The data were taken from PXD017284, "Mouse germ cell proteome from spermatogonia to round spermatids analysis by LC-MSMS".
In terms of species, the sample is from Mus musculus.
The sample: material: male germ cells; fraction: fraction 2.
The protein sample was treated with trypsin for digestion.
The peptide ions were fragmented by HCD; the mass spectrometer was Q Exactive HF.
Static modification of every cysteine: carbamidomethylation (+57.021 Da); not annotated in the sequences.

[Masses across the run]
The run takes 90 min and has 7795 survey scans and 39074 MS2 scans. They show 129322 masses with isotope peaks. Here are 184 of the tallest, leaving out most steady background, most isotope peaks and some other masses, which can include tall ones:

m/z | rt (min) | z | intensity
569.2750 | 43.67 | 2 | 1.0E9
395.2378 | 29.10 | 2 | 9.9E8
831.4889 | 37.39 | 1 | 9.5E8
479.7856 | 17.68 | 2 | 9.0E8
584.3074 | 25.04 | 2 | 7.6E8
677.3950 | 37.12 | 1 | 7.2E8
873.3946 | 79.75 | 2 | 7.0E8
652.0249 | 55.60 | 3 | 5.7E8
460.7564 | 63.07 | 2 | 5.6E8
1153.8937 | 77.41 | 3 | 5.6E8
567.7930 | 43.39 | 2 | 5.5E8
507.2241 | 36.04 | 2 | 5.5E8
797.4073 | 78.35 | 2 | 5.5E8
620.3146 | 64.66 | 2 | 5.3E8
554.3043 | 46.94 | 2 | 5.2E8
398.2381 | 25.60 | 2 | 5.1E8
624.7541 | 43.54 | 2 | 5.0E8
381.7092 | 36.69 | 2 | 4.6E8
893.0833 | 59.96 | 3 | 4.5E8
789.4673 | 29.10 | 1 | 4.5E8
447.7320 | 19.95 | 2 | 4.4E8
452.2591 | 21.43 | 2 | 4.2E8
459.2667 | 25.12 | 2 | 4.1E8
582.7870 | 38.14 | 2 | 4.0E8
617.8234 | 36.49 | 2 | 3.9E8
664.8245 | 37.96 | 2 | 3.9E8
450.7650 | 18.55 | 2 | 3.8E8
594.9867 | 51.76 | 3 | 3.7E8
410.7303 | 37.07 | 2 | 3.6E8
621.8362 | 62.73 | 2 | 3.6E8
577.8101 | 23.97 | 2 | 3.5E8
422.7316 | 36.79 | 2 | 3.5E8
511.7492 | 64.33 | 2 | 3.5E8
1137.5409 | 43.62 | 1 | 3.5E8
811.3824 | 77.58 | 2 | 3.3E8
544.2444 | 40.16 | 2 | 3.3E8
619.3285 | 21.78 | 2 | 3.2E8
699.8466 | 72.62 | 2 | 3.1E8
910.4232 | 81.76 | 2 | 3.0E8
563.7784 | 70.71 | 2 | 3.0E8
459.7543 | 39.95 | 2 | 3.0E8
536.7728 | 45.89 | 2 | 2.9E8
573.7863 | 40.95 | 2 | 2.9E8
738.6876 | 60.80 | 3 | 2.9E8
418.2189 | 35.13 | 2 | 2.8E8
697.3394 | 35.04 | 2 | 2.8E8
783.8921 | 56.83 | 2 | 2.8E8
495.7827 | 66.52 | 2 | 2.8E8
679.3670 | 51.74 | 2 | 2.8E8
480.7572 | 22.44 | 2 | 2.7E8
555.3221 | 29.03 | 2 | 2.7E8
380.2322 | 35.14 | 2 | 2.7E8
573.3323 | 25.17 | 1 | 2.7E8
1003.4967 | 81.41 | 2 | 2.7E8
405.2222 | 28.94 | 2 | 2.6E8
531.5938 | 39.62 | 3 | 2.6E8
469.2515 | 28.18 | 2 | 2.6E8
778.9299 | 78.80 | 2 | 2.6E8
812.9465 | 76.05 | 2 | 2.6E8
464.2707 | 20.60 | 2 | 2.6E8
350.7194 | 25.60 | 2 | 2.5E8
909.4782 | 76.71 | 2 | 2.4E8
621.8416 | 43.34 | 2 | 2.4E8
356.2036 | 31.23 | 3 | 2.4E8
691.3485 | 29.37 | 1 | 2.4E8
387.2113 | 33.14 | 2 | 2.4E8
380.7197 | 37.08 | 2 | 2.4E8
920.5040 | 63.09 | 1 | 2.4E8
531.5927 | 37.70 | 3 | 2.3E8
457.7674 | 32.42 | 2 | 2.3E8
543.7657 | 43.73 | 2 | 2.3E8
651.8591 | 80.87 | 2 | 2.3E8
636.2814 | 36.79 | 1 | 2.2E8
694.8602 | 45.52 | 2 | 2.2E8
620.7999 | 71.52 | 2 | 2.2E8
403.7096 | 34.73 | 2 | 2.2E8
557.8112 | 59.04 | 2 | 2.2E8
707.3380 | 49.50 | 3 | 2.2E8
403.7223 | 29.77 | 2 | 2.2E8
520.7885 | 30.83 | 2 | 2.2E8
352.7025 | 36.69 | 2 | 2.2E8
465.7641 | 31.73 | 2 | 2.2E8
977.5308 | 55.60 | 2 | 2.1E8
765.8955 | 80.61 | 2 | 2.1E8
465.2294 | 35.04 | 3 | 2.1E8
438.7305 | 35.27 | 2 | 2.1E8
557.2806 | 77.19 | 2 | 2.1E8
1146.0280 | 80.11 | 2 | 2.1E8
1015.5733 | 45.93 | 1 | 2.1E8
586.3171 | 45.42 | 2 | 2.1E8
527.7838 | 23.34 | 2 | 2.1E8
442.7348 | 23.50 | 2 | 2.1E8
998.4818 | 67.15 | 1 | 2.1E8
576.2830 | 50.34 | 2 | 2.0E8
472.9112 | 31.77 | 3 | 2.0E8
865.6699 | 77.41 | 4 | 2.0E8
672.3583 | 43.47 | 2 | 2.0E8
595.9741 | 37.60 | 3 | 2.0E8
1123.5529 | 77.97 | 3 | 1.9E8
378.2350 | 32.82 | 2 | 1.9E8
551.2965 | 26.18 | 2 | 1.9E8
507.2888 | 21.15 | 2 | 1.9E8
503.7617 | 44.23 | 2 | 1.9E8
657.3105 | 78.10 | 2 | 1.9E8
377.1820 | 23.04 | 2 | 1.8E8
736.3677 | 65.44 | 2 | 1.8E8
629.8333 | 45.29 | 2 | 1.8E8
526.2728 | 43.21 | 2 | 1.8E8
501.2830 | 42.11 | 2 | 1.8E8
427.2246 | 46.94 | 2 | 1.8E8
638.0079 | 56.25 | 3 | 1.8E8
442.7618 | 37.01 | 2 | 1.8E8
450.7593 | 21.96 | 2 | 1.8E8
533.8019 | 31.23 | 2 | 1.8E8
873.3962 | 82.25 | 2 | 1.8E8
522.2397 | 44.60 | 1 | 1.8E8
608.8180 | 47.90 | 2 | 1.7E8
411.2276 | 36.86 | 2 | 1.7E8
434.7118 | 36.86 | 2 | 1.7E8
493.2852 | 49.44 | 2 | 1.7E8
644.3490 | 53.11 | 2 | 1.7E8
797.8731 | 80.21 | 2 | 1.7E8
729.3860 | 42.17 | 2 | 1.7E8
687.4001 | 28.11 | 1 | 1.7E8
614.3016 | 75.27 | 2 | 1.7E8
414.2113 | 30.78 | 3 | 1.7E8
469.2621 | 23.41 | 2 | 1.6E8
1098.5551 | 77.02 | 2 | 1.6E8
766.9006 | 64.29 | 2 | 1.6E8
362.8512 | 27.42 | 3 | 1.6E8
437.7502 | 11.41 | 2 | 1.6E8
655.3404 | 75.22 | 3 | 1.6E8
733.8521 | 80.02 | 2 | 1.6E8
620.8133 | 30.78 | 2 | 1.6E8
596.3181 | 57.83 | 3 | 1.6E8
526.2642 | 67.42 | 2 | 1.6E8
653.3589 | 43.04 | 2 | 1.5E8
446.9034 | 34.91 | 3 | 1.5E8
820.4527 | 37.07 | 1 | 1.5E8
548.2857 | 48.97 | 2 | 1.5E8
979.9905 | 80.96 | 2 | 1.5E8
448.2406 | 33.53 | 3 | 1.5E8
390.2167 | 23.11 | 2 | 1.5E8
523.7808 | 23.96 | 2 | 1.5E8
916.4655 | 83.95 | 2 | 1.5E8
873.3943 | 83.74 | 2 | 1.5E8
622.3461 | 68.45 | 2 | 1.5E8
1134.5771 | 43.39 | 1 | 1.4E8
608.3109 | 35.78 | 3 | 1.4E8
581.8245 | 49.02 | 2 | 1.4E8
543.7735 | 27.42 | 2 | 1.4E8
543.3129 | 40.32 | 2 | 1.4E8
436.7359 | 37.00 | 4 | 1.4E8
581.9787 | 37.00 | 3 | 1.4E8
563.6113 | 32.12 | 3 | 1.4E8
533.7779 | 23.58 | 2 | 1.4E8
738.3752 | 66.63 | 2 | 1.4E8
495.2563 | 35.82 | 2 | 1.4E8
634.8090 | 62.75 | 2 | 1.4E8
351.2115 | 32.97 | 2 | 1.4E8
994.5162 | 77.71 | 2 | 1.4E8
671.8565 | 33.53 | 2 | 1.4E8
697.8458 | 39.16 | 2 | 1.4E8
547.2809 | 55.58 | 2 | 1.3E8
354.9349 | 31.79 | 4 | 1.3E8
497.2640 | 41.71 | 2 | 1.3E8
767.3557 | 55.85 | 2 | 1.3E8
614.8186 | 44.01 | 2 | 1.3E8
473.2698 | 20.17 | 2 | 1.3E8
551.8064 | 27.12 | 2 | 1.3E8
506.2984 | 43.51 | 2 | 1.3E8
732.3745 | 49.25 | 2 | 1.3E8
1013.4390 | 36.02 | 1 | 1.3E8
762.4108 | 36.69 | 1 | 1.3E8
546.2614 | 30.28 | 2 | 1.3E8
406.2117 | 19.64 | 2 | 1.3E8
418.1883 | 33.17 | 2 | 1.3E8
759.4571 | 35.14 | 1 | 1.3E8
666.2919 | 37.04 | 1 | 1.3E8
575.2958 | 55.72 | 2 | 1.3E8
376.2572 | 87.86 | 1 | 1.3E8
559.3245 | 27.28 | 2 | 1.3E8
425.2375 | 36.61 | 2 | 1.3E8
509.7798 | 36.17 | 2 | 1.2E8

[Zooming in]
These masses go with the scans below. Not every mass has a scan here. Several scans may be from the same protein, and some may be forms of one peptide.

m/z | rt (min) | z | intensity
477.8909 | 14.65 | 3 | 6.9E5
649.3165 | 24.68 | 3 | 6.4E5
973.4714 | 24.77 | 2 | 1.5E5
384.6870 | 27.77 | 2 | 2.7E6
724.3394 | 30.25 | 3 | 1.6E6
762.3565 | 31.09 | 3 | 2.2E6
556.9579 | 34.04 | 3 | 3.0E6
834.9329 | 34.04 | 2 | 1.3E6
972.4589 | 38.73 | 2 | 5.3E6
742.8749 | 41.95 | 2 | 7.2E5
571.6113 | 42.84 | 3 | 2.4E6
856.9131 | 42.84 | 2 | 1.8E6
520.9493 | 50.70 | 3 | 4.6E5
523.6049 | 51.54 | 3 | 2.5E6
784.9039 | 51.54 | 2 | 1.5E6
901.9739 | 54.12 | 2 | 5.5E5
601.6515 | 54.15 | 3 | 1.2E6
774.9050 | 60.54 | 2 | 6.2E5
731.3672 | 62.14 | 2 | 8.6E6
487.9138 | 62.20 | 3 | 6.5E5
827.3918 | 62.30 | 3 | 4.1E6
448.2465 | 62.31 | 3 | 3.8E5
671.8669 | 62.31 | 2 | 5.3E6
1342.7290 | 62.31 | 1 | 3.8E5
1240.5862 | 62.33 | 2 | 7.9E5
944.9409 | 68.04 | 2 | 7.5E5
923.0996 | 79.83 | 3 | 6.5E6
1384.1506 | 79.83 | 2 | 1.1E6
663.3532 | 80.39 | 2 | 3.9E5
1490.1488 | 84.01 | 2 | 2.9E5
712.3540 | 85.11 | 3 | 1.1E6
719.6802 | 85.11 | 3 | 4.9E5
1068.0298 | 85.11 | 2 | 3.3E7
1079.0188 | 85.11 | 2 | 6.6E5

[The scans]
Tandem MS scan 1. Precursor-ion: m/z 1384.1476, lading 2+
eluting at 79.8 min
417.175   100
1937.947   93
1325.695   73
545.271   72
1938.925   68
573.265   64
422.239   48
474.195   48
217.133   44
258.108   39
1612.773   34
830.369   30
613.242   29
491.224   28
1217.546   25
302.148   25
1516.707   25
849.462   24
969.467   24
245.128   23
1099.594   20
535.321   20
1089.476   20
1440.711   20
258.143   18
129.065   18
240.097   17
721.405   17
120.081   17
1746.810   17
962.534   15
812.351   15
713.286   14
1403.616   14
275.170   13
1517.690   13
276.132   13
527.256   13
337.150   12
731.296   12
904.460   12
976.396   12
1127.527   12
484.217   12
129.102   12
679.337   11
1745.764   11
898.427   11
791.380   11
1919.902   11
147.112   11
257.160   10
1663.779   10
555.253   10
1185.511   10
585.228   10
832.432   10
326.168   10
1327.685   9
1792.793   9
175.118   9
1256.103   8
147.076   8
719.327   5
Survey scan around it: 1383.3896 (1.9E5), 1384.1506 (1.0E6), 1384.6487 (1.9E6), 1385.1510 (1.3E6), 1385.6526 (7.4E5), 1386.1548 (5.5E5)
Peptide: EQPFGDGVPLDGDDPEHIQWIFQK (99%)
Fragment assignments:
m/z 417.18: int PFGD
m/z 1937.95: y16
m/z 1325.70: y10
m/z 573.27: int PFGDGV
m/z 422.24: y3
m/z 474.20: int PFGDG
m/z 217.13: int PF-CO
m/z 258.11: b2
m/z 1612.77: y13
m/z 830.37: b8
m/z 613.24: int PLDGDD
m/z 302.15: int PFG
m/z 849.46: y6
m/z 969.47: y16++
m/z 245.13: int PF
m/z 1099.59: y8
m/z 535.32: y4
m/z 1440.71: y11
m/z 258.14: y2-NH3
m/z 240.10: b2-H2O
m/z 721.41: y5
m/z 120.08: immonium F
m/z 962.53: y7
m/z 812.35: b8-H2O
m/z 713.29: b7-H2O
m/z 275.17: y2
m/z 276.13: int FQ
m/z 337.15: b3-H2O
m/z 731.30: b7
m/z 484.22: b4-H2O
m/z 129.10: y1-H2O
m/z 791.38: int PEHIQW
m/z 1919.90: y16-H2O
m/z 147.11: y1
m/z 257.16: y2-H2O
m/z 832.43: y6-NH3
m/z 326.17: int PLD

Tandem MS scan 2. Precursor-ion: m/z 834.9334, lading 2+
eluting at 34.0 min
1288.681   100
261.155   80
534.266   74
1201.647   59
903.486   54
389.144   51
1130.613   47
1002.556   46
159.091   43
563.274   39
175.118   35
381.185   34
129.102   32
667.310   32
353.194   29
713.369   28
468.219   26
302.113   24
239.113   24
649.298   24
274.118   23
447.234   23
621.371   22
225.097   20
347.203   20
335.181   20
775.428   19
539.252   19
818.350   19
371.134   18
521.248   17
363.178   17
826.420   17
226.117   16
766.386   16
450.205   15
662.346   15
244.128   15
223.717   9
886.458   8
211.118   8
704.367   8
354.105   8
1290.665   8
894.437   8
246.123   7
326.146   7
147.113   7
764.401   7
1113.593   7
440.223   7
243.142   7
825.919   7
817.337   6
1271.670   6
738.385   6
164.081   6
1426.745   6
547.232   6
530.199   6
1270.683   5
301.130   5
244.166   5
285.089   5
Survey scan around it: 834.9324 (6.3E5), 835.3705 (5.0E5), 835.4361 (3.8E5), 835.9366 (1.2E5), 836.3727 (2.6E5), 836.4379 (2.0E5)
Peptide: AATHSAQVQLVSEATR (99%)
Fragment assignments:
m/z 1288.68: y12
m/z 1201.65: y11
m/z 903.49: y8
m/z 1130.61: y10
m/z 1002.56: y9
m/z 563.27: y5
m/z 175.12: y1
m/z 381.19: b4
m/z 667.31: b7
m/z 353.19: a4
m/z 713.37: y13++
m/z 468.22: b5
m/z 239.11: int TH
m/z 649.30: b7-H2O
m/z 225.10: int HS
m/z 347.20: y3
m/z 775.43: y7
m/z 539.25: b6
m/z 521.25: b6-H2O
m/z 363.18: b4-H2O
m/z 826.42: parent-NH3++
m/z 226.12: b3-H2O
m/z 766.39: b8
m/z 450.21: b5-H2O
m/z 662.35: y6
m/z 244.13: b3
m/z 886.46: y8-NH3
m/z 211.12: int TH-CO
m/z 704.37: y13-H2O++
m/z 894.44: b9
m/z 326.15: int THS
m/z 1113.59: y10-NH3
m/z 440.22: a5
m/z 825.92: parent-H2O++
m/z 1271.67: y12-NH3
m/z 738.39: a8
m/z 1270.68: y12-H2O

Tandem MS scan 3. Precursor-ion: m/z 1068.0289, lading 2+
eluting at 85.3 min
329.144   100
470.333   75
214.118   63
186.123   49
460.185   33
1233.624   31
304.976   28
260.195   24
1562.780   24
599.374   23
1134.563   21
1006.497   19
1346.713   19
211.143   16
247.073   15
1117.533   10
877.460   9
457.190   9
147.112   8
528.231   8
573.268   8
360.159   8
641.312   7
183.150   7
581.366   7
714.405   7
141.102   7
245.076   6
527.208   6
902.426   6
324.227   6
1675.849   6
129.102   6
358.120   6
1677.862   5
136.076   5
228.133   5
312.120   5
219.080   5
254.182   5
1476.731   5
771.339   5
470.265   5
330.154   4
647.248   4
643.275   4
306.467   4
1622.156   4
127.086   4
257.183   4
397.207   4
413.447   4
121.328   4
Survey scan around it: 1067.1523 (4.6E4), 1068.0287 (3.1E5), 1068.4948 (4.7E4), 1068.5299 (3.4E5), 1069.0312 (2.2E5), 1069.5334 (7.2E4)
Peptide: NVDMLSELVQEYDEPILK (99%)
Fragment assignments:
m/z 329.14: b3
m/z 470.33: y4
m/z 214.12: b2
m/z 186.12: a2
m/z 460.19: b4
m/z 1233.62: y10
m/z 260.20: y2
m/z 1562.78: y13
m/z 599.37: y5
m/z 1134.56: y9
m/z 1006.50: y8
m/z 1346.71: y11
m/z 211.14: int PI
m/z 247.07: int DM
m/z 1117.53: y9-NH3
m/z 877.46: y7
m/z 147.11: y1
m/z 573.27: b5
m/z 360.16: int DML
m/z 183.15: int PI-CO
m/z 581.37: y5-H2O
m/z 714.41: y6
m/z 245.08: int DE
m/z 902.43: b8
m/z 324.23: int PIL
m/z 1675.85: y14
m/z 129.10: y1-H2O
m/z 136.08: immonium Y
m/z 228.13: int VQ
m/z 312.12: b3-NH3
m/z 219.08: int DM-CO
m/z 771.34: b7-H2O
m/z 643.28: b6-NH3

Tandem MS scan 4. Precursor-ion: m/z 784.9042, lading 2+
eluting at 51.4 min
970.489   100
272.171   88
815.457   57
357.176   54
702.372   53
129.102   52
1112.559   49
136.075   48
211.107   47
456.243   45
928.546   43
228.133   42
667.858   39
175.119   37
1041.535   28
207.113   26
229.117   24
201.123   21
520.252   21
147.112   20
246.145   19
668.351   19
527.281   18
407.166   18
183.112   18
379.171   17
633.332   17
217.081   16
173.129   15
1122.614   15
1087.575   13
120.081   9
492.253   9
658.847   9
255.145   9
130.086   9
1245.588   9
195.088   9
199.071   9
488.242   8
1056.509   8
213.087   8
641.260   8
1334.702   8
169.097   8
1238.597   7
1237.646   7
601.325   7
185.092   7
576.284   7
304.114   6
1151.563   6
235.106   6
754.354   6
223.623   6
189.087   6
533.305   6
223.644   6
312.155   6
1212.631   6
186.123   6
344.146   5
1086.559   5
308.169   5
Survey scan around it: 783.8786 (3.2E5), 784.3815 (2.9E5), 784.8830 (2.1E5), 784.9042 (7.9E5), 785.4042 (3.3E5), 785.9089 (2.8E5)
Peptide: YAPDGHLITLSEPR (99%)
Fragment assignments:
m/z 272.17: y2
m/z 815.46: y7
m/z 702.37: y6
m/z 136.08: immonium Y
m/z 928.55: y8
m/z 667.86: y12++
m/z 175.12: y1
m/z 207.11: a2
m/z 520.25: int PDGHL
m/z 407.17: int PDGH
m/z 633.33: int PDGHLI
m/z 1122.61: y10
m/z 658.85: y12-H2O++
m/z 255.15: y2-NH3
m/z 488.24: y4
m/z 641.26: b6
m/z 1334.70: y12
m/z 1237.65: y11
m/z 601.33: y5
m/z 235.11: b2
m/z 754.35: b7
m/z 533.31: y9++
m/z 308.17: int GHL

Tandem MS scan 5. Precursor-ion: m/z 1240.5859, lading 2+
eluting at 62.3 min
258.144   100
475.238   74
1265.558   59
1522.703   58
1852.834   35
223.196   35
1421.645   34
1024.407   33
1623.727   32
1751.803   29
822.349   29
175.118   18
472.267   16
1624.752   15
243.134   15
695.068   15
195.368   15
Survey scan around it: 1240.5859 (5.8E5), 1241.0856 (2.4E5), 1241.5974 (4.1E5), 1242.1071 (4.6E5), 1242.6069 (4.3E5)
Peptide: SGILEQTGATTGVLQSDTMDHYR (99%)
Fragment assignments:
m/z 258.14: b3
m/z 475.24: y3
m/z 1265.56: y10
m/z 1522.70: y13
m/z 1852.83: y17
m/z 1421.65: y12
m/z 1024.41: y8
m/z 1623.73: y14
m/z 1751.80: y16
m/z 822.35: y6
m/z 175.12: y1
m/z 243.13: int LE

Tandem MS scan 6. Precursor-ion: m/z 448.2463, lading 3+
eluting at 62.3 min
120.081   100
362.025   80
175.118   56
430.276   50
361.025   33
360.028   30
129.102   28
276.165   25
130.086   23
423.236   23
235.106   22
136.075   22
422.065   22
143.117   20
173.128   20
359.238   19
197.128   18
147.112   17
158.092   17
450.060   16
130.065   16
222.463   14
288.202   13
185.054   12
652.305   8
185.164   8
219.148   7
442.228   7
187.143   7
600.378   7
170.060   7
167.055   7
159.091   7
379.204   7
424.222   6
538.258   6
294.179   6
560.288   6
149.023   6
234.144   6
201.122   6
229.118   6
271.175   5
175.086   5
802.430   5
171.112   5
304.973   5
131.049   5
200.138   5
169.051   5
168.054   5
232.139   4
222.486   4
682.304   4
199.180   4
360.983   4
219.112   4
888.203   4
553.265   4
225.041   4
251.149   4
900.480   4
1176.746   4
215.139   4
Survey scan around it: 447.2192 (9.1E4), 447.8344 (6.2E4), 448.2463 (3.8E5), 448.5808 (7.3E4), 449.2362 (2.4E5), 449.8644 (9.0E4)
Peptide: QLEAVDSGLAALR (99%)
Fragment assignments:
m/z 175.12: y1
m/z 430.28: y4
m/z 359.24: y3
m/z 158.09: y1-NH3
m/z 288.20: y2
m/z 442.23: b4
m/z 600.38: y6
m/z 424.22: b4-H2O
m/z 271.18: y2-NH3
m/z 802.43: y8

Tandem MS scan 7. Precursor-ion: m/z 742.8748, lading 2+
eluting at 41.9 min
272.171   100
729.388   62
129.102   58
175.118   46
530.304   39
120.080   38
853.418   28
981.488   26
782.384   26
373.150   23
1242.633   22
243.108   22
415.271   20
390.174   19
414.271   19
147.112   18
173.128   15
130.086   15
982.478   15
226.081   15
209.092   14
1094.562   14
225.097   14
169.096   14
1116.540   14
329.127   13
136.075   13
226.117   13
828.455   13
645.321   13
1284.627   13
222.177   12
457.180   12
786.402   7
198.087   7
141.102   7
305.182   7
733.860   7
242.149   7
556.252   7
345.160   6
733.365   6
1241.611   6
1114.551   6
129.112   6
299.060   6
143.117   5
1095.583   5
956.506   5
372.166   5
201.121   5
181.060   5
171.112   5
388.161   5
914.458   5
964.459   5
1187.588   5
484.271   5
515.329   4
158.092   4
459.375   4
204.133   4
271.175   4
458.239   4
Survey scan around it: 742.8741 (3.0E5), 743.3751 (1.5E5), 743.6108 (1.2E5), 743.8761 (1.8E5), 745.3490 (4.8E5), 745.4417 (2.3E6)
Peptide: TVPACQVPQLSER (99%)
Fragment assignments:
m/z 729.39: y6
m/z 175.12: y1
m/z 853.42: b8
m/z 981.49: b9
m/z 173.13: a2
m/z 1094.56: b10
m/z 1116.54: y9
m/z 329.13: int PAC
m/z 828.46: y7
m/z 1284.63: y11
m/z 556.25: int PACQV
m/z 129.11: immonium R
m/z 956.51: y8
m/z 201.12: b2
m/z 388.16: int CQV
m/z 964.46: b9-NH3
m/z 1187.59: y10
m/z 158.09: y1-NH3

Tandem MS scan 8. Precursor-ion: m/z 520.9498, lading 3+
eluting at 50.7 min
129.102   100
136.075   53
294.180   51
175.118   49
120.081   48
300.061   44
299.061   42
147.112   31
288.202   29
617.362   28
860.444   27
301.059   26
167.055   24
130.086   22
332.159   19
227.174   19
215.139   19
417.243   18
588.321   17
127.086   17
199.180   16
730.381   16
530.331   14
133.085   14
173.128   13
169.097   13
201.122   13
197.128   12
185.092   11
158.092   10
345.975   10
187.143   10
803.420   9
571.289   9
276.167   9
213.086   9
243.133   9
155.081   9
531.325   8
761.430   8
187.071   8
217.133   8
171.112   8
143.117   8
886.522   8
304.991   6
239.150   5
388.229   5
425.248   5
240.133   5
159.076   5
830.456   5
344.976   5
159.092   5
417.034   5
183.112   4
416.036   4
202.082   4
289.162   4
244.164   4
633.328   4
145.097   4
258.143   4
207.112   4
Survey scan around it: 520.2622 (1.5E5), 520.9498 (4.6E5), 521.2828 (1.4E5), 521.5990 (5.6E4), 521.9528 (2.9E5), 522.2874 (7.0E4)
Peptide: KQPAYLGGESLELR (99%)
Fragment assignments:
m/z 136.08: immonium Y
m/z 175.12: y1
m/z 120.08: b2-H2O++
m/z 288.20: y2
m/z 617.36: y5
m/z 860.44: y8
m/z 332.16: int PAY
m/z 417.24: y3
m/z 588.32: b5
m/z 530.33: y4
m/z 169.10: b3-NH3++
m/z 158.09: y1-NH3
m/z 803.42: y7
m/z 571.29: b5-NH3
m/z 239.15: b2-H2O
m/z 425.25: b4
m/z 240.13: b2-NH3

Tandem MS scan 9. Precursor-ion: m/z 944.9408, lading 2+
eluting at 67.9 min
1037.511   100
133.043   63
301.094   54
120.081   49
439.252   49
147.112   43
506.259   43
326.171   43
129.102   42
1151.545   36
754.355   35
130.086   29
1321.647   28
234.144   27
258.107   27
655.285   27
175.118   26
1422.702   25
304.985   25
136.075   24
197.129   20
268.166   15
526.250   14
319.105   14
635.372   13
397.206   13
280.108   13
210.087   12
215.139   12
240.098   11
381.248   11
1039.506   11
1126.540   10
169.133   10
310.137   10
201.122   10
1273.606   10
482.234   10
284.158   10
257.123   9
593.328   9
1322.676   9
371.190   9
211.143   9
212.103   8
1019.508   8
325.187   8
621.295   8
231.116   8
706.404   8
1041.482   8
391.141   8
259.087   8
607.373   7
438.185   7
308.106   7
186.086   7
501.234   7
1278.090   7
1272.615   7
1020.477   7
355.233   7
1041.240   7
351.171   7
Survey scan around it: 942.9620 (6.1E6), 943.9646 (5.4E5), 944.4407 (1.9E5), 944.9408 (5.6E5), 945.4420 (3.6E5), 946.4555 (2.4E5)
Peptide: ASCFTGLNPSVVEEYSK selected as M+1 (99%)
Fragment assignments:
m/z 1037.51: y9
m/z 133.04: immonium C(cam)
m/z 301.09: b3-H2O
m/z 120.08: immonium F
m/z 147.11: y1
m/z 129.10: y1-H2O
m/z 1151.55: y10
m/z 754.36: y6
m/z 130.09: y1-NH3
m/z 1321.65: y12
m/z 234.14: y2
m/z 655.29: y5
m/z 1422.70: y13
m/z 136.08: immonium Y
m/z 526.25: y4
m/z 319.11: b3
m/z 397.21: y3
m/z 280.11: int CF-CO
m/z 284.16: int PSV
m/z 212.10: int NP
m/z 1019.51: y9-H2O
m/z 325.19: int LNP
m/z 308.11: int CF
m/z 1020.48: y9-NH3

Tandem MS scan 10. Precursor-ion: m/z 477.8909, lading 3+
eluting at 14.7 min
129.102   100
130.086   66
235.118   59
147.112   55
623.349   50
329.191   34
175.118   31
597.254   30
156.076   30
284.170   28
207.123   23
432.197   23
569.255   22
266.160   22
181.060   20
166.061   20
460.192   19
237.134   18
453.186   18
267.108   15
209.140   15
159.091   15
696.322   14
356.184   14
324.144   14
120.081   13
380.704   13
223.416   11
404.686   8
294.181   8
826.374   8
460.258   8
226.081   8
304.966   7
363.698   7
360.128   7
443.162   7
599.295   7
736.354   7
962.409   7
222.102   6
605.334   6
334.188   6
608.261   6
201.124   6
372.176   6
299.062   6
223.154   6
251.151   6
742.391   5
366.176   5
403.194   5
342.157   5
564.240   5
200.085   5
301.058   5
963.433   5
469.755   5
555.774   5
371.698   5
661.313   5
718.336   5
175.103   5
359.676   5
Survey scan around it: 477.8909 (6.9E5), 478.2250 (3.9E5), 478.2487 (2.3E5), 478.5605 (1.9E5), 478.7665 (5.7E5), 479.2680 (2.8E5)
Peptide: (-17.03)-QNPHHVHEWHK (99%)
Fragment assignments:
m/z 129.10: y1-H2O
m/z 130.09: y1-NH3
m/z 147.11: y1
m/z 597.25: b5
m/z 284.17: y2
m/z 432.20: a4
m/z 569.26: a5
m/z 266.16: y2-H2O
m/z 460.19: b4
m/z 453.19: int HEW
m/z 159.09: immonium W
m/z 696.32: b6
m/z 226.08: b2
m/z 443.16: b4-NH3
m/z 599.30: y4
m/z 736.35: y5
m/z 962.41: b8
m/z 372.18: int PHH
m/z 366.18: int VHE
m/z 718.34: y5-H2O
m/z 359.68: y5-H2O++

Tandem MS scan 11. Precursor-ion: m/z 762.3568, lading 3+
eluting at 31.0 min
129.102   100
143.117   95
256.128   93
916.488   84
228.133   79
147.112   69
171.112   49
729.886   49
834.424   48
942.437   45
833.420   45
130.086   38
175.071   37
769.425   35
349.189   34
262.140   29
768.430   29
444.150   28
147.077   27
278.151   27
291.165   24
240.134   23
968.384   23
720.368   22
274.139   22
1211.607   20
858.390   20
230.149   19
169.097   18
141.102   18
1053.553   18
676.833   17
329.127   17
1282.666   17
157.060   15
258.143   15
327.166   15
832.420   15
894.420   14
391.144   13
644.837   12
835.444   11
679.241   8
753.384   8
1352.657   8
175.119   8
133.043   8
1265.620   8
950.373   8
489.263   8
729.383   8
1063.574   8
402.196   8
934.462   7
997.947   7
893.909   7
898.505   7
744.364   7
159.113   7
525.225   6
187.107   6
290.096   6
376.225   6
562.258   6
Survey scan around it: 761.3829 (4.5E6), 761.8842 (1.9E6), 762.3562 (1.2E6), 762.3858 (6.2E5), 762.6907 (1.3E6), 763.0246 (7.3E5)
Peptide: SSVQPACDSAAGTHPVGNTVAMK (99%)
Fragment assignments:
m/z 129.10: y1-H2O
m/z 256.13: b3-H2O
m/z 916.49: y9
m/z 147.11: y1
m/z 942.44: y19++
m/z 130.09: y1-NH3
m/z 175.07: b2
m/z 349.19: y3
m/z 444.15: int PACD
m/z 147.08: a2
m/z 278.15: y2
m/z 720.37: y7
m/z 274.14: b3
m/z 1211.61: y12
m/z 858.39: y17++
m/z 1053.55: y10
m/z 329.13: int PAC
m/z 157.06: b2-H2O
m/z 133.04: immonium C(cam)
m/z 1265.62: y13-NH3
m/z 402.20: b4
m/z 997.95: y20-NH3++
m/z 893.91: y18++

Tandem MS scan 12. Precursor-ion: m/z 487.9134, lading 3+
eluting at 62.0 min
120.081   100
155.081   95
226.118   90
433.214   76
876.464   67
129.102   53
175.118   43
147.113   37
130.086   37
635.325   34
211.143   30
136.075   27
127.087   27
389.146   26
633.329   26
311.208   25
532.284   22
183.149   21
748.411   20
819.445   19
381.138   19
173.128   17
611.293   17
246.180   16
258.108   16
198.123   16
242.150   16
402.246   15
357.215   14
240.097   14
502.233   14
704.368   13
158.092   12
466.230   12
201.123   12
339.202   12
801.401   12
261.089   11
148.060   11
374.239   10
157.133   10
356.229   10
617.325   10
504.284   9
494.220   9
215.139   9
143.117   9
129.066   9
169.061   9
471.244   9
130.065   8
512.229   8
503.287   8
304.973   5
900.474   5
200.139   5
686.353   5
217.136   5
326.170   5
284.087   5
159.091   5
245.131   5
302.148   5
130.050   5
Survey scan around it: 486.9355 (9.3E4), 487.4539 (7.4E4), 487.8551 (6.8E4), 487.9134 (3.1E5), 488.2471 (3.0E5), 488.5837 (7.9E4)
Peptide: EGDPLVFATVGSNR (99%)
Fragment assignments:
m/z 120.08: immonium F
m/z 433.21: y4
m/z 175.12: y1
m/z 633.33: y6
m/z 532.28: y5
m/z 381.14: b4-H2O
m/z 704.37: y7
m/z 158.09: y1-NH3
m/z 494.22: b5-H2O
m/z 169.06: b2-H2O
m/z 512.23: b5
m/z 686.35: y7-H2O
m/z 326.17: int DPL
m/z 284.09: b3-H2O

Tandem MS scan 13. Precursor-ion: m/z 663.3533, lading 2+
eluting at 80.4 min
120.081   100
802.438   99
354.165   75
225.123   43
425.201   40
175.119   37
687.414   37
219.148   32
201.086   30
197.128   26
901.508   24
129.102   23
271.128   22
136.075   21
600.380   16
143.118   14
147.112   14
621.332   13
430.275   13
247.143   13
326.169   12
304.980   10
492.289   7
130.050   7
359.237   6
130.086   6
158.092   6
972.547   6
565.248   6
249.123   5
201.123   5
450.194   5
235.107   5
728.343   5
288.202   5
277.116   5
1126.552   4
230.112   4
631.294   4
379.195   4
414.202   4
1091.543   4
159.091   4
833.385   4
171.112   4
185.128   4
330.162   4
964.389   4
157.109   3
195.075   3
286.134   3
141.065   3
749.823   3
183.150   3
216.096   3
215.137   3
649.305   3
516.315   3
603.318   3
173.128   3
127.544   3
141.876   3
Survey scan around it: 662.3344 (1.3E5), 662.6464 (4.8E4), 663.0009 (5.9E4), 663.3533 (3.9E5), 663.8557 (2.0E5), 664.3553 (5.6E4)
Relative to scan 6, the neutral mass is about 17.03 Da lighter. Shared peaks include scan 6's y1, y2, y3, y4, y6 and y8. Shifted by that mass: that scan's b4 to 425.20.
Peptide: (-17.03)-QLEAVDSGLAALR (99%)
Fragment assignments:
m/z 802.44: y8
m/z 354.17: b3
m/z 225.12: b2
m/z 425.20: b4
m/z 175.12: y1
m/z 687.41: y7
m/z 201.09: int EA
m/z 197.13: a2
m/z 901.51: y9
m/z 600.38: y6
m/z 143.12: int AV-CO
m/z 430.28: y4
m/z 326.17: a3
m/z 359.24: y3
m/z 158.09: y1-NH3
m/z 972.55: y10
m/z 288.20: y2
m/z 171.11: int AV
m/z 185.13: int LA
m/z 157.11: y1-H2O

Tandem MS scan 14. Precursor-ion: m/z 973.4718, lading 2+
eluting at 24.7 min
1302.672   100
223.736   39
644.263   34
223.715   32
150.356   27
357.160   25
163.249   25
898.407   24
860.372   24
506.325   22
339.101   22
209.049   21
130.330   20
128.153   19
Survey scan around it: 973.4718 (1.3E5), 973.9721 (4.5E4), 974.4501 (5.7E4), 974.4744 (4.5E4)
Peptide: SPMQAEPPPAHPAAAASTSK (60%)
Fragment assignments:
m/z 1302.67: y14
m/z 644.26: b6
m/z 357.16: int PMQ

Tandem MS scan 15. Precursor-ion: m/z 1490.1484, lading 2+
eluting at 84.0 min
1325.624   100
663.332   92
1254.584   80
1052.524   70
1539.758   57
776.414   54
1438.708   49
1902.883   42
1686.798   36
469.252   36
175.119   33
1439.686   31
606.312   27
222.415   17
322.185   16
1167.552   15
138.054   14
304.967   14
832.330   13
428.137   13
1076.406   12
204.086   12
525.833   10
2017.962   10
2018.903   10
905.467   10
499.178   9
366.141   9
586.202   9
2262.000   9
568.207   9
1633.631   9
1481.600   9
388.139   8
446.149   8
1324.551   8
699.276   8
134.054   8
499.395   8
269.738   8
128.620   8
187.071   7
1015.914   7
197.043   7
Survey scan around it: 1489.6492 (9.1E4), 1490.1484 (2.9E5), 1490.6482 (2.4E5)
Peptide: ASGDGESLDEDSEFTLASDFEIGHFFR selected as M+1 (99%)
Fragment assignments:
m/z 1325.62: y11
m/z 663.33: y5
m/z 1254.58: y10
m/z 1052.52: y8
m/z 1539.76: y13
m/z 776.41: y6
m/z 1438.71: y12
m/z 1902.88: y16
m/z 1686.80: y14
m/z 469.25: y3
m/z 175.12: y1
m/z 606.31: y4
m/z 322.19: y2
m/z 1167.55: y9
m/z 832.33: b9
m/z 1076.41: b11
m/z 2017.96: y17
m/z 905.47: y7
m/z 499.18: b6-H2O
m/z 586.20: b7-H2O
m/z 2262.00: y19
m/z 388.14: b5
m/z 187.07: int GE

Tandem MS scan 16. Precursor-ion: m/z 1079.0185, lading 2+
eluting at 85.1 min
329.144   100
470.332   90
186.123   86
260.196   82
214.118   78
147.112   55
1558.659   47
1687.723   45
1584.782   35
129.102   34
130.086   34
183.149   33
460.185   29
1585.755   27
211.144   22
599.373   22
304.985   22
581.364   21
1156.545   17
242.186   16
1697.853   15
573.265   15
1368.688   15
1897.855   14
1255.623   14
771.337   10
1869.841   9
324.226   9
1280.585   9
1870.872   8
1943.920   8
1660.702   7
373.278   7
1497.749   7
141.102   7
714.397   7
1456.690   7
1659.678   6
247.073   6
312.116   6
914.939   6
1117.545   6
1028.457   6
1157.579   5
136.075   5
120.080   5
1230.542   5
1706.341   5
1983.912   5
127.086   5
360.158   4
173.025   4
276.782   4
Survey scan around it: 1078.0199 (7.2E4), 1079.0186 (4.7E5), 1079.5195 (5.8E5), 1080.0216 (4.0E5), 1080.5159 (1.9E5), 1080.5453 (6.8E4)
Against scan 3, this peptide measures about 21.98 Da heavier. The peaks in common include that scan's b3, b4, b5, y1, y2, y4, y5 and y6. Shifted by that mass: that scan's y9 to 1156.55, y10 to 1255.62, y11 to 1368.69, y13 to 1584.78, y14 to 1697.85.
Peptide: NVDMLSELVQEYDEPILK with a sodium ion in place of a proton (+21.982 Da); the site is not settled (90%)
Fragment assignments:
m/z 329.14: b3
m/z 470.33: y4
m/z 186.12: a2
m/z 260.20: y2
m/z 214.12: b2
m/z 147.11: y1
m/z 1558.66: b13
m/z 1687.72: b14
m/z 1584.78: y13
m/z 129.10: y1-H2O
m/z 130.09: y1-NH3
m/z 183.15: int PI-CO
m/z 460.19: b4
m/z 211.14: int PI
m/z 599.37: y5
m/z 581.36: y5-H2O
m/z 1156.55: y9
m/z 242.19: y2-H2O
m/z 1697.85: y14
m/z 573.27: b5
m/z 1368.69: y11
m/z 1897.86: b16
m/z 1255.62: y10
m/z 771.34: b7-H2O
m/z 1869.84: a16
m/z 324.23: int PIL
m/z 1280.59: b11
m/z 1943.92: y16
m/z 373.28: y3
m/z 1497.75: y12
m/z 714.40: y6
m/z 247.07: int DM
m/z 312.12: b3-NH3
m/z 914.94: y15++
m/z 136.08: immonium Y
m/z 360.16: int DML

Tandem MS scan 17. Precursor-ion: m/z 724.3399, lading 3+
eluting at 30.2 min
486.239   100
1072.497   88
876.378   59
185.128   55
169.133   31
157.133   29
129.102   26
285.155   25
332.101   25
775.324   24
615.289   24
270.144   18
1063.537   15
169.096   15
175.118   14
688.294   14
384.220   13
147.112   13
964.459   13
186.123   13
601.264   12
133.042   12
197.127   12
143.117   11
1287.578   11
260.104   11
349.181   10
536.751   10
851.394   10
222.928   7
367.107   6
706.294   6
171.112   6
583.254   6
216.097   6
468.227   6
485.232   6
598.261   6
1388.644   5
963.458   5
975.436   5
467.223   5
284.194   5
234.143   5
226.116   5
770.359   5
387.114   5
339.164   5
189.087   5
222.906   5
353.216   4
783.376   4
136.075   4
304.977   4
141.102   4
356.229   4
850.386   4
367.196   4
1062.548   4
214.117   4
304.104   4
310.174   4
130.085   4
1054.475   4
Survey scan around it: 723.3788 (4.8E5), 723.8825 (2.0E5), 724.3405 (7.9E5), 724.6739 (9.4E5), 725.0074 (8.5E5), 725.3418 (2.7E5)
Peptide: LAVCGNPATSQPVTSSN(+0.98)HSSR (99%)
Fragment assignments:
m/z 486.24: y4
m/z 1072.50: y10
m/z 876.38: y8
m/z 185.13: b2
m/z 169.13: int PV-CO
m/z 157.13: a2
m/z 332.10: int CGN
m/z 775.32: y7
m/z 615.29: b6
m/z 270.14: int PAT
m/z 169.10: int PA
m/z 175.12: y1
m/z 688.29: y6
m/z 601.26: y5
m/z 133.04: immonium C(cam)
m/z 197.13: int PV
m/z 143.12: int AV-CO
m/z 1287.58: y12
m/z 260.10: int VC
m/z 349.18: y3
m/z 536.75: y10++
m/z 171.11: int AV
m/z 583.25: y5-H2O
m/z 216.10: int SQ
m/z 468.23: y4-H2O
m/z 485.23: int PATSQ
m/z 598.26: b6-NH3
m/z 1388.64: y13
m/z 975.44: y9
m/z 284.19: b3
m/z 226.12: int QP
m/z 770.36: y15-NH3++
m/z 189.09: int TS
m/z 783.38: b8
m/z 141.10: int PA-CO
m/z 1054.48: y10-H2O

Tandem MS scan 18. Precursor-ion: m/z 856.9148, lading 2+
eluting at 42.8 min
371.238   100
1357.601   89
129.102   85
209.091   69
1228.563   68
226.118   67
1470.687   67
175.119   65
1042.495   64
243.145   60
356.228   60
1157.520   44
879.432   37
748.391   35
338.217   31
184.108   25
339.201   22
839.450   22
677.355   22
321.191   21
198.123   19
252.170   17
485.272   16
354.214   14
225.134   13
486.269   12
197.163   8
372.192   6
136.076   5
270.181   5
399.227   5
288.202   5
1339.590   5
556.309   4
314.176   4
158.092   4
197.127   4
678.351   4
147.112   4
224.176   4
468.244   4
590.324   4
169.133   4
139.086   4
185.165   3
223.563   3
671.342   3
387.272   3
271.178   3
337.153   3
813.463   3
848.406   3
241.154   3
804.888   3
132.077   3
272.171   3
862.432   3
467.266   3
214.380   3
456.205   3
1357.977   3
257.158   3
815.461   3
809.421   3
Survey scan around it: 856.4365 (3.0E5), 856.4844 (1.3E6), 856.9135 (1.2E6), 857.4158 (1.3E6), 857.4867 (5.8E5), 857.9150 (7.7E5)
Peptide: NKLEADYMASSSQLR (99%)
Fragment assignments:
m/z 1357.60: y12
m/z 1228.56: y11
m/z 226.12: b2-NH3
m/z 1470.69: y13
m/z 175.12: y1
m/z 1042.50: y9
m/z 243.15: b2
m/z 356.23: b3
m/z 1157.52: y10
m/z 879.43: y8
m/z 748.39: y7
m/z 338.22: b3-H2O
m/z 339.20: b3-NH3
m/z 677.36: y6
m/z 485.27: b4
m/z 225.13: b2-H2O
m/z 486.27: y4-NH3
m/z 136.08: immonium Y
m/z 288.20: y2
m/z 1339.59: y12-H2O
m/z 556.31: b5
m/z 158.09: y1-NH3
m/z 468.24: b4-NH3
m/z 590.32: y5
m/z 271.18: y2-NH3
m/z 848.41: parent-NH3++

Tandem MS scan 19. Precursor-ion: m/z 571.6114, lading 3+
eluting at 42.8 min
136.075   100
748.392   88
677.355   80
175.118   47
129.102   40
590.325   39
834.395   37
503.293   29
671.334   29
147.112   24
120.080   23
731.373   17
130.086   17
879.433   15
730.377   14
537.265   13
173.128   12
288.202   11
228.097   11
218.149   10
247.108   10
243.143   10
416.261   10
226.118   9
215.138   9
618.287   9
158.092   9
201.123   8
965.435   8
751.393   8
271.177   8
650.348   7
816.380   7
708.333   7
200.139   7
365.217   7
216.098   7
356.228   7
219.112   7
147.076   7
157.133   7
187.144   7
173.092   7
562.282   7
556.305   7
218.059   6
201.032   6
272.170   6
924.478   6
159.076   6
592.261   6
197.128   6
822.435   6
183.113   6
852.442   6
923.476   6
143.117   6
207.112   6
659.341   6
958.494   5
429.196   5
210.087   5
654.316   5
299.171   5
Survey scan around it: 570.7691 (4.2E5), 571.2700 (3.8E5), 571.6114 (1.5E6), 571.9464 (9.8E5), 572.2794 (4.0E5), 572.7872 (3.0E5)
Same neutral mass as scan 18, in a different charge state and at about the same time. The peaks in common include that scan's b3, b5, y1, y2, y5, y6, y7 and y8.
Peptide: NKLEADYMASSSQLR (98%)
Fragment assignments:
m/z 136.08: immonium Y
m/z 748.39: y7
m/z 677.36: y6
m/z 175.12: y1
m/z 590.33: y5
m/z 834.40: b7
m/z 503.29: y4
m/z 671.33: b6
m/z 879.43: y8
m/z 730.38: y7-H2O
m/z 288.20: y2
m/z 243.14: b2
m/z 416.26: y3
m/z 226.12: b2-NH3
m/z 158.09: y1-NH3
m/z 965.44: b8
m/z 271.18: y2-NH3
m/z 816.38: b7-H2O
m/z 216.10: int SQ
m/z 356.23: b3
m/z 556.31: b5
m/z 159.08: int AS
m/z 659.34: y6-H2O
m/z 429.20: int LEAD

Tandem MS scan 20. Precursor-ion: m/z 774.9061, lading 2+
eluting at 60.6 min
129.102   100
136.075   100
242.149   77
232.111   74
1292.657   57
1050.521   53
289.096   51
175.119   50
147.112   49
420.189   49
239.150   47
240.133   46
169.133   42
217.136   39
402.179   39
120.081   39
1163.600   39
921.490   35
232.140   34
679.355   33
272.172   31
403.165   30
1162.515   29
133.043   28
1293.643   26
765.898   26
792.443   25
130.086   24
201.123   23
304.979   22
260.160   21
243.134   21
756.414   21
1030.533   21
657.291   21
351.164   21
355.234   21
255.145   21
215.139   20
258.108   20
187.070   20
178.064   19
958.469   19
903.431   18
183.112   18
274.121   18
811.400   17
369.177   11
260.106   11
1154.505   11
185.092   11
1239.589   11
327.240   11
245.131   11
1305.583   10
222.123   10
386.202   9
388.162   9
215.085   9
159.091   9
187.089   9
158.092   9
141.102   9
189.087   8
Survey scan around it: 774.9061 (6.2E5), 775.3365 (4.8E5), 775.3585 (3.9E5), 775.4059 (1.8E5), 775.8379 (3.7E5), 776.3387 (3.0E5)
Peptide: QKELEEIYMLPR (99%)
Fragment assignments:
m/z 136.08: immonium Y
m/z 1292.66: y10
m/z 1050.52: y8
m/z 175.12: y1
m/z 239.15: b2-H2O
m/z 240.13: b2-NH3
m/z 1163.60: y9
m/z 921.49: y7
m/z 679.36: y5
m/z 272.17: y2
m/z 765.90: parent-H2O++
m/z 792.44: y6
m/z 255.15: y2-NH3
m/z 369.18: b3-NH3
m/z 386.20: b3
m/z 158.09: y1-NH3

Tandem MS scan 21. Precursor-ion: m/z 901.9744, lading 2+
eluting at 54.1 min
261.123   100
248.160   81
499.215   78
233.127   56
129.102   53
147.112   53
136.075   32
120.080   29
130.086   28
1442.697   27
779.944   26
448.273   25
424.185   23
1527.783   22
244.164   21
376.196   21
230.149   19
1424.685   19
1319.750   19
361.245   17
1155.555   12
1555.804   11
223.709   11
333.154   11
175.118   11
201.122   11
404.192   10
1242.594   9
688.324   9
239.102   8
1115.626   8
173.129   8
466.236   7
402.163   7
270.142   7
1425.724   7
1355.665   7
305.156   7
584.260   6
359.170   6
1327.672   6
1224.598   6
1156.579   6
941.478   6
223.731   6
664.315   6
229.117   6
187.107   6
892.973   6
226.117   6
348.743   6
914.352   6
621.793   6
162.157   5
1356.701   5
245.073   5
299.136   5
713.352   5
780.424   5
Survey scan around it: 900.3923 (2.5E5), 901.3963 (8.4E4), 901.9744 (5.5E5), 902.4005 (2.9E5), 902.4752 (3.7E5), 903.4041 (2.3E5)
Peptide: EDSLSRPQLESLSITK (99%)
Fragment assignments:
m/z 248.16: y2
m/z 129.10: y1-H2O
m/z 147.11: y1
m/z 130.09: y1-NH3
m/z 1442.70: b13
m/z 779.94: y14++
m/z 448.27: y4
m/z 230.15: y2-H2O
m/z 1424.69: b13-H2O
m/z 361.25: y3
m/z 1155.56: b10
m/z 1555.80: b14
m/z 1242.59: b11
m/z 688.32: b6
m/z 1115.63: y10
m/z 1355.67: b12
m/z 1327.67: a12
m/z 1224.60: b11-H2O
m/z 892.97: parent-H2O++
m/z 621.79: b11++
m/z 245.07: b2
m/z 713.35: b13-NH3++

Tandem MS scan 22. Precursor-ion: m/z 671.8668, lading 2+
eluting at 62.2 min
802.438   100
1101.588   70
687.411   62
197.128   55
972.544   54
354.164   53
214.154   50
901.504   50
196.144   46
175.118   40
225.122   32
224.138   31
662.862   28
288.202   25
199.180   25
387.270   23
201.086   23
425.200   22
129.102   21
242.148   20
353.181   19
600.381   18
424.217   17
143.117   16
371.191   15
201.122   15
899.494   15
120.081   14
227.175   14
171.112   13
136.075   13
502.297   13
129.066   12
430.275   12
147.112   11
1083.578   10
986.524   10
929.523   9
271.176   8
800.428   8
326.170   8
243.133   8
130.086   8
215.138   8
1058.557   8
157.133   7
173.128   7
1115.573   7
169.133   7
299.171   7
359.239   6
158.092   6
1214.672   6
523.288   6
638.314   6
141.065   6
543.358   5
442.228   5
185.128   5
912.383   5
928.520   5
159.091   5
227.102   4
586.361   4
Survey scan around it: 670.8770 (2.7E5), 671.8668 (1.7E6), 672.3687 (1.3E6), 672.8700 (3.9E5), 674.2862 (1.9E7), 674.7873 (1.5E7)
The same neutral mass as scan 6, at another charge and at about the same time. Shared peaks include scan 6's b4, y1, y2, y3, y4, y6 and y8.
Peptide: QLEAVDSGLAALR (99%)
Fragment assignments:
m/z 802.44: y8
m/z 1101.59: y11
m/z 687.41: y7
m/z 972.54: y10
m/z 354.16: b3-NH3
m/z 214.15: a2
m/z 901.50: y9
m/z 175.12: y1
m/z 225.12: b2-NH3
m/z 224.14: b2-H2O
m/z 662.86: parent-H2O++
m/z 288.20: y2
m/z 201.09: int EA
m/z 425.20: b4-NH3
m/z 242.15: b2
m/z 353.18: b3-H2O
m/z 600.38: y6
m/z 424.22: b4-H2O
m/z 143.12: int AV-CO
m/z 371.19: b3
m/z 171.11: int AV
m/z 430.28: y4
m/z 1083.58: y11-H2O
m/z 271.18: y2-NH3
m/z 243.13: int LE
m/z 215.14: int LE-CO
m/z 157.13: int LA-CO
m/z 359.24: y3
m/z 158.09: y1-NH3
m/z 1214.67: y12
m/z 523.29: b5-H2O
m/z 638.31: b6-H2O
m/z 543.36: y5
m/z 442.23: b4
m/z 185.13: int LA

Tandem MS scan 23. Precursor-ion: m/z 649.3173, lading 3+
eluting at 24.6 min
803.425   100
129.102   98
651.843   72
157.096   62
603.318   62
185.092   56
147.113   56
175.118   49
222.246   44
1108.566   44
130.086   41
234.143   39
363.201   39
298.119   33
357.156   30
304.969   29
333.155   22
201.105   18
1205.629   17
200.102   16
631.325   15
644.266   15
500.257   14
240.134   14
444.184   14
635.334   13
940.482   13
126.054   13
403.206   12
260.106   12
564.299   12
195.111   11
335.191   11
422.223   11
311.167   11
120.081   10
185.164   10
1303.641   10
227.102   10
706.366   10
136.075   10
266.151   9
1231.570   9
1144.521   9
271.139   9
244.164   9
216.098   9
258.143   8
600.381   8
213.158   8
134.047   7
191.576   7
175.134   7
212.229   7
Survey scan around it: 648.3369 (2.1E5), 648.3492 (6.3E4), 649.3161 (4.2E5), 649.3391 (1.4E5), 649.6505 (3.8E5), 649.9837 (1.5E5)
Peptide: SPMQAEPPPAHPAAAASTSK (99%)
Fragment assignments:
m/z 803.43: y9
m/z 129.10: y1-H2O
m/z 651.84: y14++
m/z 157.10: a2
m/z 603.32: y13++
m/z 185.09: b2
m/z 147.11: y1
m/z 1108.57: y12
m/z 130.09: y1-NH3
m/z 234.14: y2
m/z 363.20: int PPPA
m/z 298.12: b3-H2O
m/z 357.16: int PMQ
m/z 1205.63: y13
m/z 200.10: int QA
m/z 644.27: b6
m/z 500.26: int PPPAH
m/z 240.13: int PAA
m/z 444.18: b4
m/z 635.33: y7
m/z 940.48: y10
m/z 403.21: int PPAH
m/z 260.11: int MQ
m/z 564.30: y6
m/z 195.11: int PP
m/z 335.19: y3
m/z 422.22: y4
m/z 227.10: int EP
m/z 706.37: y8
m/z 266.15: int PPA

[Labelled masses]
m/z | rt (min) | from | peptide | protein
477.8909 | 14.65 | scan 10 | (-17.03)-QNPHHVHEWHK | Xab2
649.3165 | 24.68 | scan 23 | SPMQAEPPPAHPAAAASTSK | Setx
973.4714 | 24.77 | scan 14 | SPMQAEPPPAHPAAAASTSK (uncertain) | Setx, if the peptide is right
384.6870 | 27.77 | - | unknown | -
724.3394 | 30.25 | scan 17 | LAVCGNPATSQPVTSSN(+0.98)HSSR | Nedd4
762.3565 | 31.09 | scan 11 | SSVQPACDSAAGTHPVGNTVAMK | UPF0488 protein C8orf33 homolog (Q3U6N9)
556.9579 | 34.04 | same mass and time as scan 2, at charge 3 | AATHSAQVQLVSEATR | UPF0488 protein C8orf33 homolog (Q3U6N9)
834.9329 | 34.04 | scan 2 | AATHSAQVQLVSEATR | UPF0488 protein C8orf33 homolog (Q3U6N9)
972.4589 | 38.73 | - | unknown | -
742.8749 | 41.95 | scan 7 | TVPACQVPQLSER | Rpp38
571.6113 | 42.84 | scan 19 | NKLEADYMASSSQLR | Smc5
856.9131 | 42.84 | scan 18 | NKLEADYMASSSQLR | Smc5
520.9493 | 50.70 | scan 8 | KQPAYLGGESLELR | Chd2
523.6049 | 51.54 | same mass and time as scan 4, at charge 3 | YAPDGHLITLSEPR | Oxct2a (or a close relative)
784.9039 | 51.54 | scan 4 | YAPDGHLITLSEPR | Oxct2a (or a close relative)
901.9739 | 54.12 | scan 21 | EDSLSRPQLESLSITK | Setx
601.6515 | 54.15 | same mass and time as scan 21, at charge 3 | EDSLSRPQLESLSITK | Setx
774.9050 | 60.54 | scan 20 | QKELEEIYMLPR | Chd2 (or a close relative)
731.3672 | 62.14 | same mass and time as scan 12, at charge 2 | EGDPLVFATVGSNR | Eed
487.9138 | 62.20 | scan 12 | EGDPLVFATVGSNR | Eed
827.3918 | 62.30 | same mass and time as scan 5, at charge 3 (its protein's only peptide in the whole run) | SGILEQTGATTGVLQSDTMDHYR | Fibp (rests on one peptide)
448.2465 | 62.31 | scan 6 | QLEAVDSGLAALR | Smc5
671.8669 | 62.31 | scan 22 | QLEAVDSGLAALR | Smc5
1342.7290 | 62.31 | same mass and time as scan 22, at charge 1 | QLEAVDSGLAALR | Smc5
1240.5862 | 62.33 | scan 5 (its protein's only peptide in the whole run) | SGILEQTGATTGVLQSDTMDHYR | Fibp (rests on one peptide)
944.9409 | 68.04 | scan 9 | ASCFTGLNPSVVEEYSK selected as M+1 | Smc5
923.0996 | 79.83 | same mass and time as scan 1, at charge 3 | EQPFGDGVPLDGDDPEHIQWIFQK | Uba3
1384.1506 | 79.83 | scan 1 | EQPFGDGVPLDGDDPEHIQWIFQK | Uba3
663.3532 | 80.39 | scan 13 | (-17.03)-QLEAVDSGLAALR | Smc5
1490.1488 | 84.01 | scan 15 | ASGDGESLDEDSEFTLASDFEIGHFFR selected as M+1 | Nap1l4
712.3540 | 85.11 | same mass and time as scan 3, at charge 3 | NVDMLSELVQEYDEPILK | Nap1l4
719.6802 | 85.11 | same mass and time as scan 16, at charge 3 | NVDMLSELVQEYDEPILK plus a sodium ion in place of a proton (+21.982 Da), site not determined | Nap1l4
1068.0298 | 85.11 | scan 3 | NVDMLSELVQEYDEPILK | Nap1l4
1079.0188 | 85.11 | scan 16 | NVDMLSELVQEYDEPILK and a sodium ion in place of a proton (+21.982 Da), position not fixed by the fragments | Nap1l4

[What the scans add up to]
- Scans 2 and 11: 2 peptides of UPF0488 protein C8orf33 homolog (Q3U6N9). These scans cover residues 42-64 and 176-191 of its 222 residues.
- Scans 3, 15 and 16: 2 peptides of Nucleosome assembly protein 1-like 4 (Nap1l4, Q78ZA7). These scans cover residues 169-186 and 298-324 of its 375 residues.
- Scans 6, 9, 13, 18, 19 and 22: 3 peptides of Structural maintenance of chromosomes protein 5 (Smc5, Q8CG46). These scans cover residues 665-677, 782-796 and 879-895 of its 1101 residues.
- Scans 8 and 20: 2 peptides of Chromodomain-helicase-DNA-binding protein 2 (Chd2, E9PZM4). These scans cover residues 472-485 and 1061-1072 of its 1827 residues. 1 of the peptides could also come from a close relative.
- Scans 21 and 23: 2 peptides of Probable helicase senataxin (Setx, A2AKX3). These scans cover residues 1513-1528 and 2572-2591 of its 2646 residues. Scan 14 may belong here too.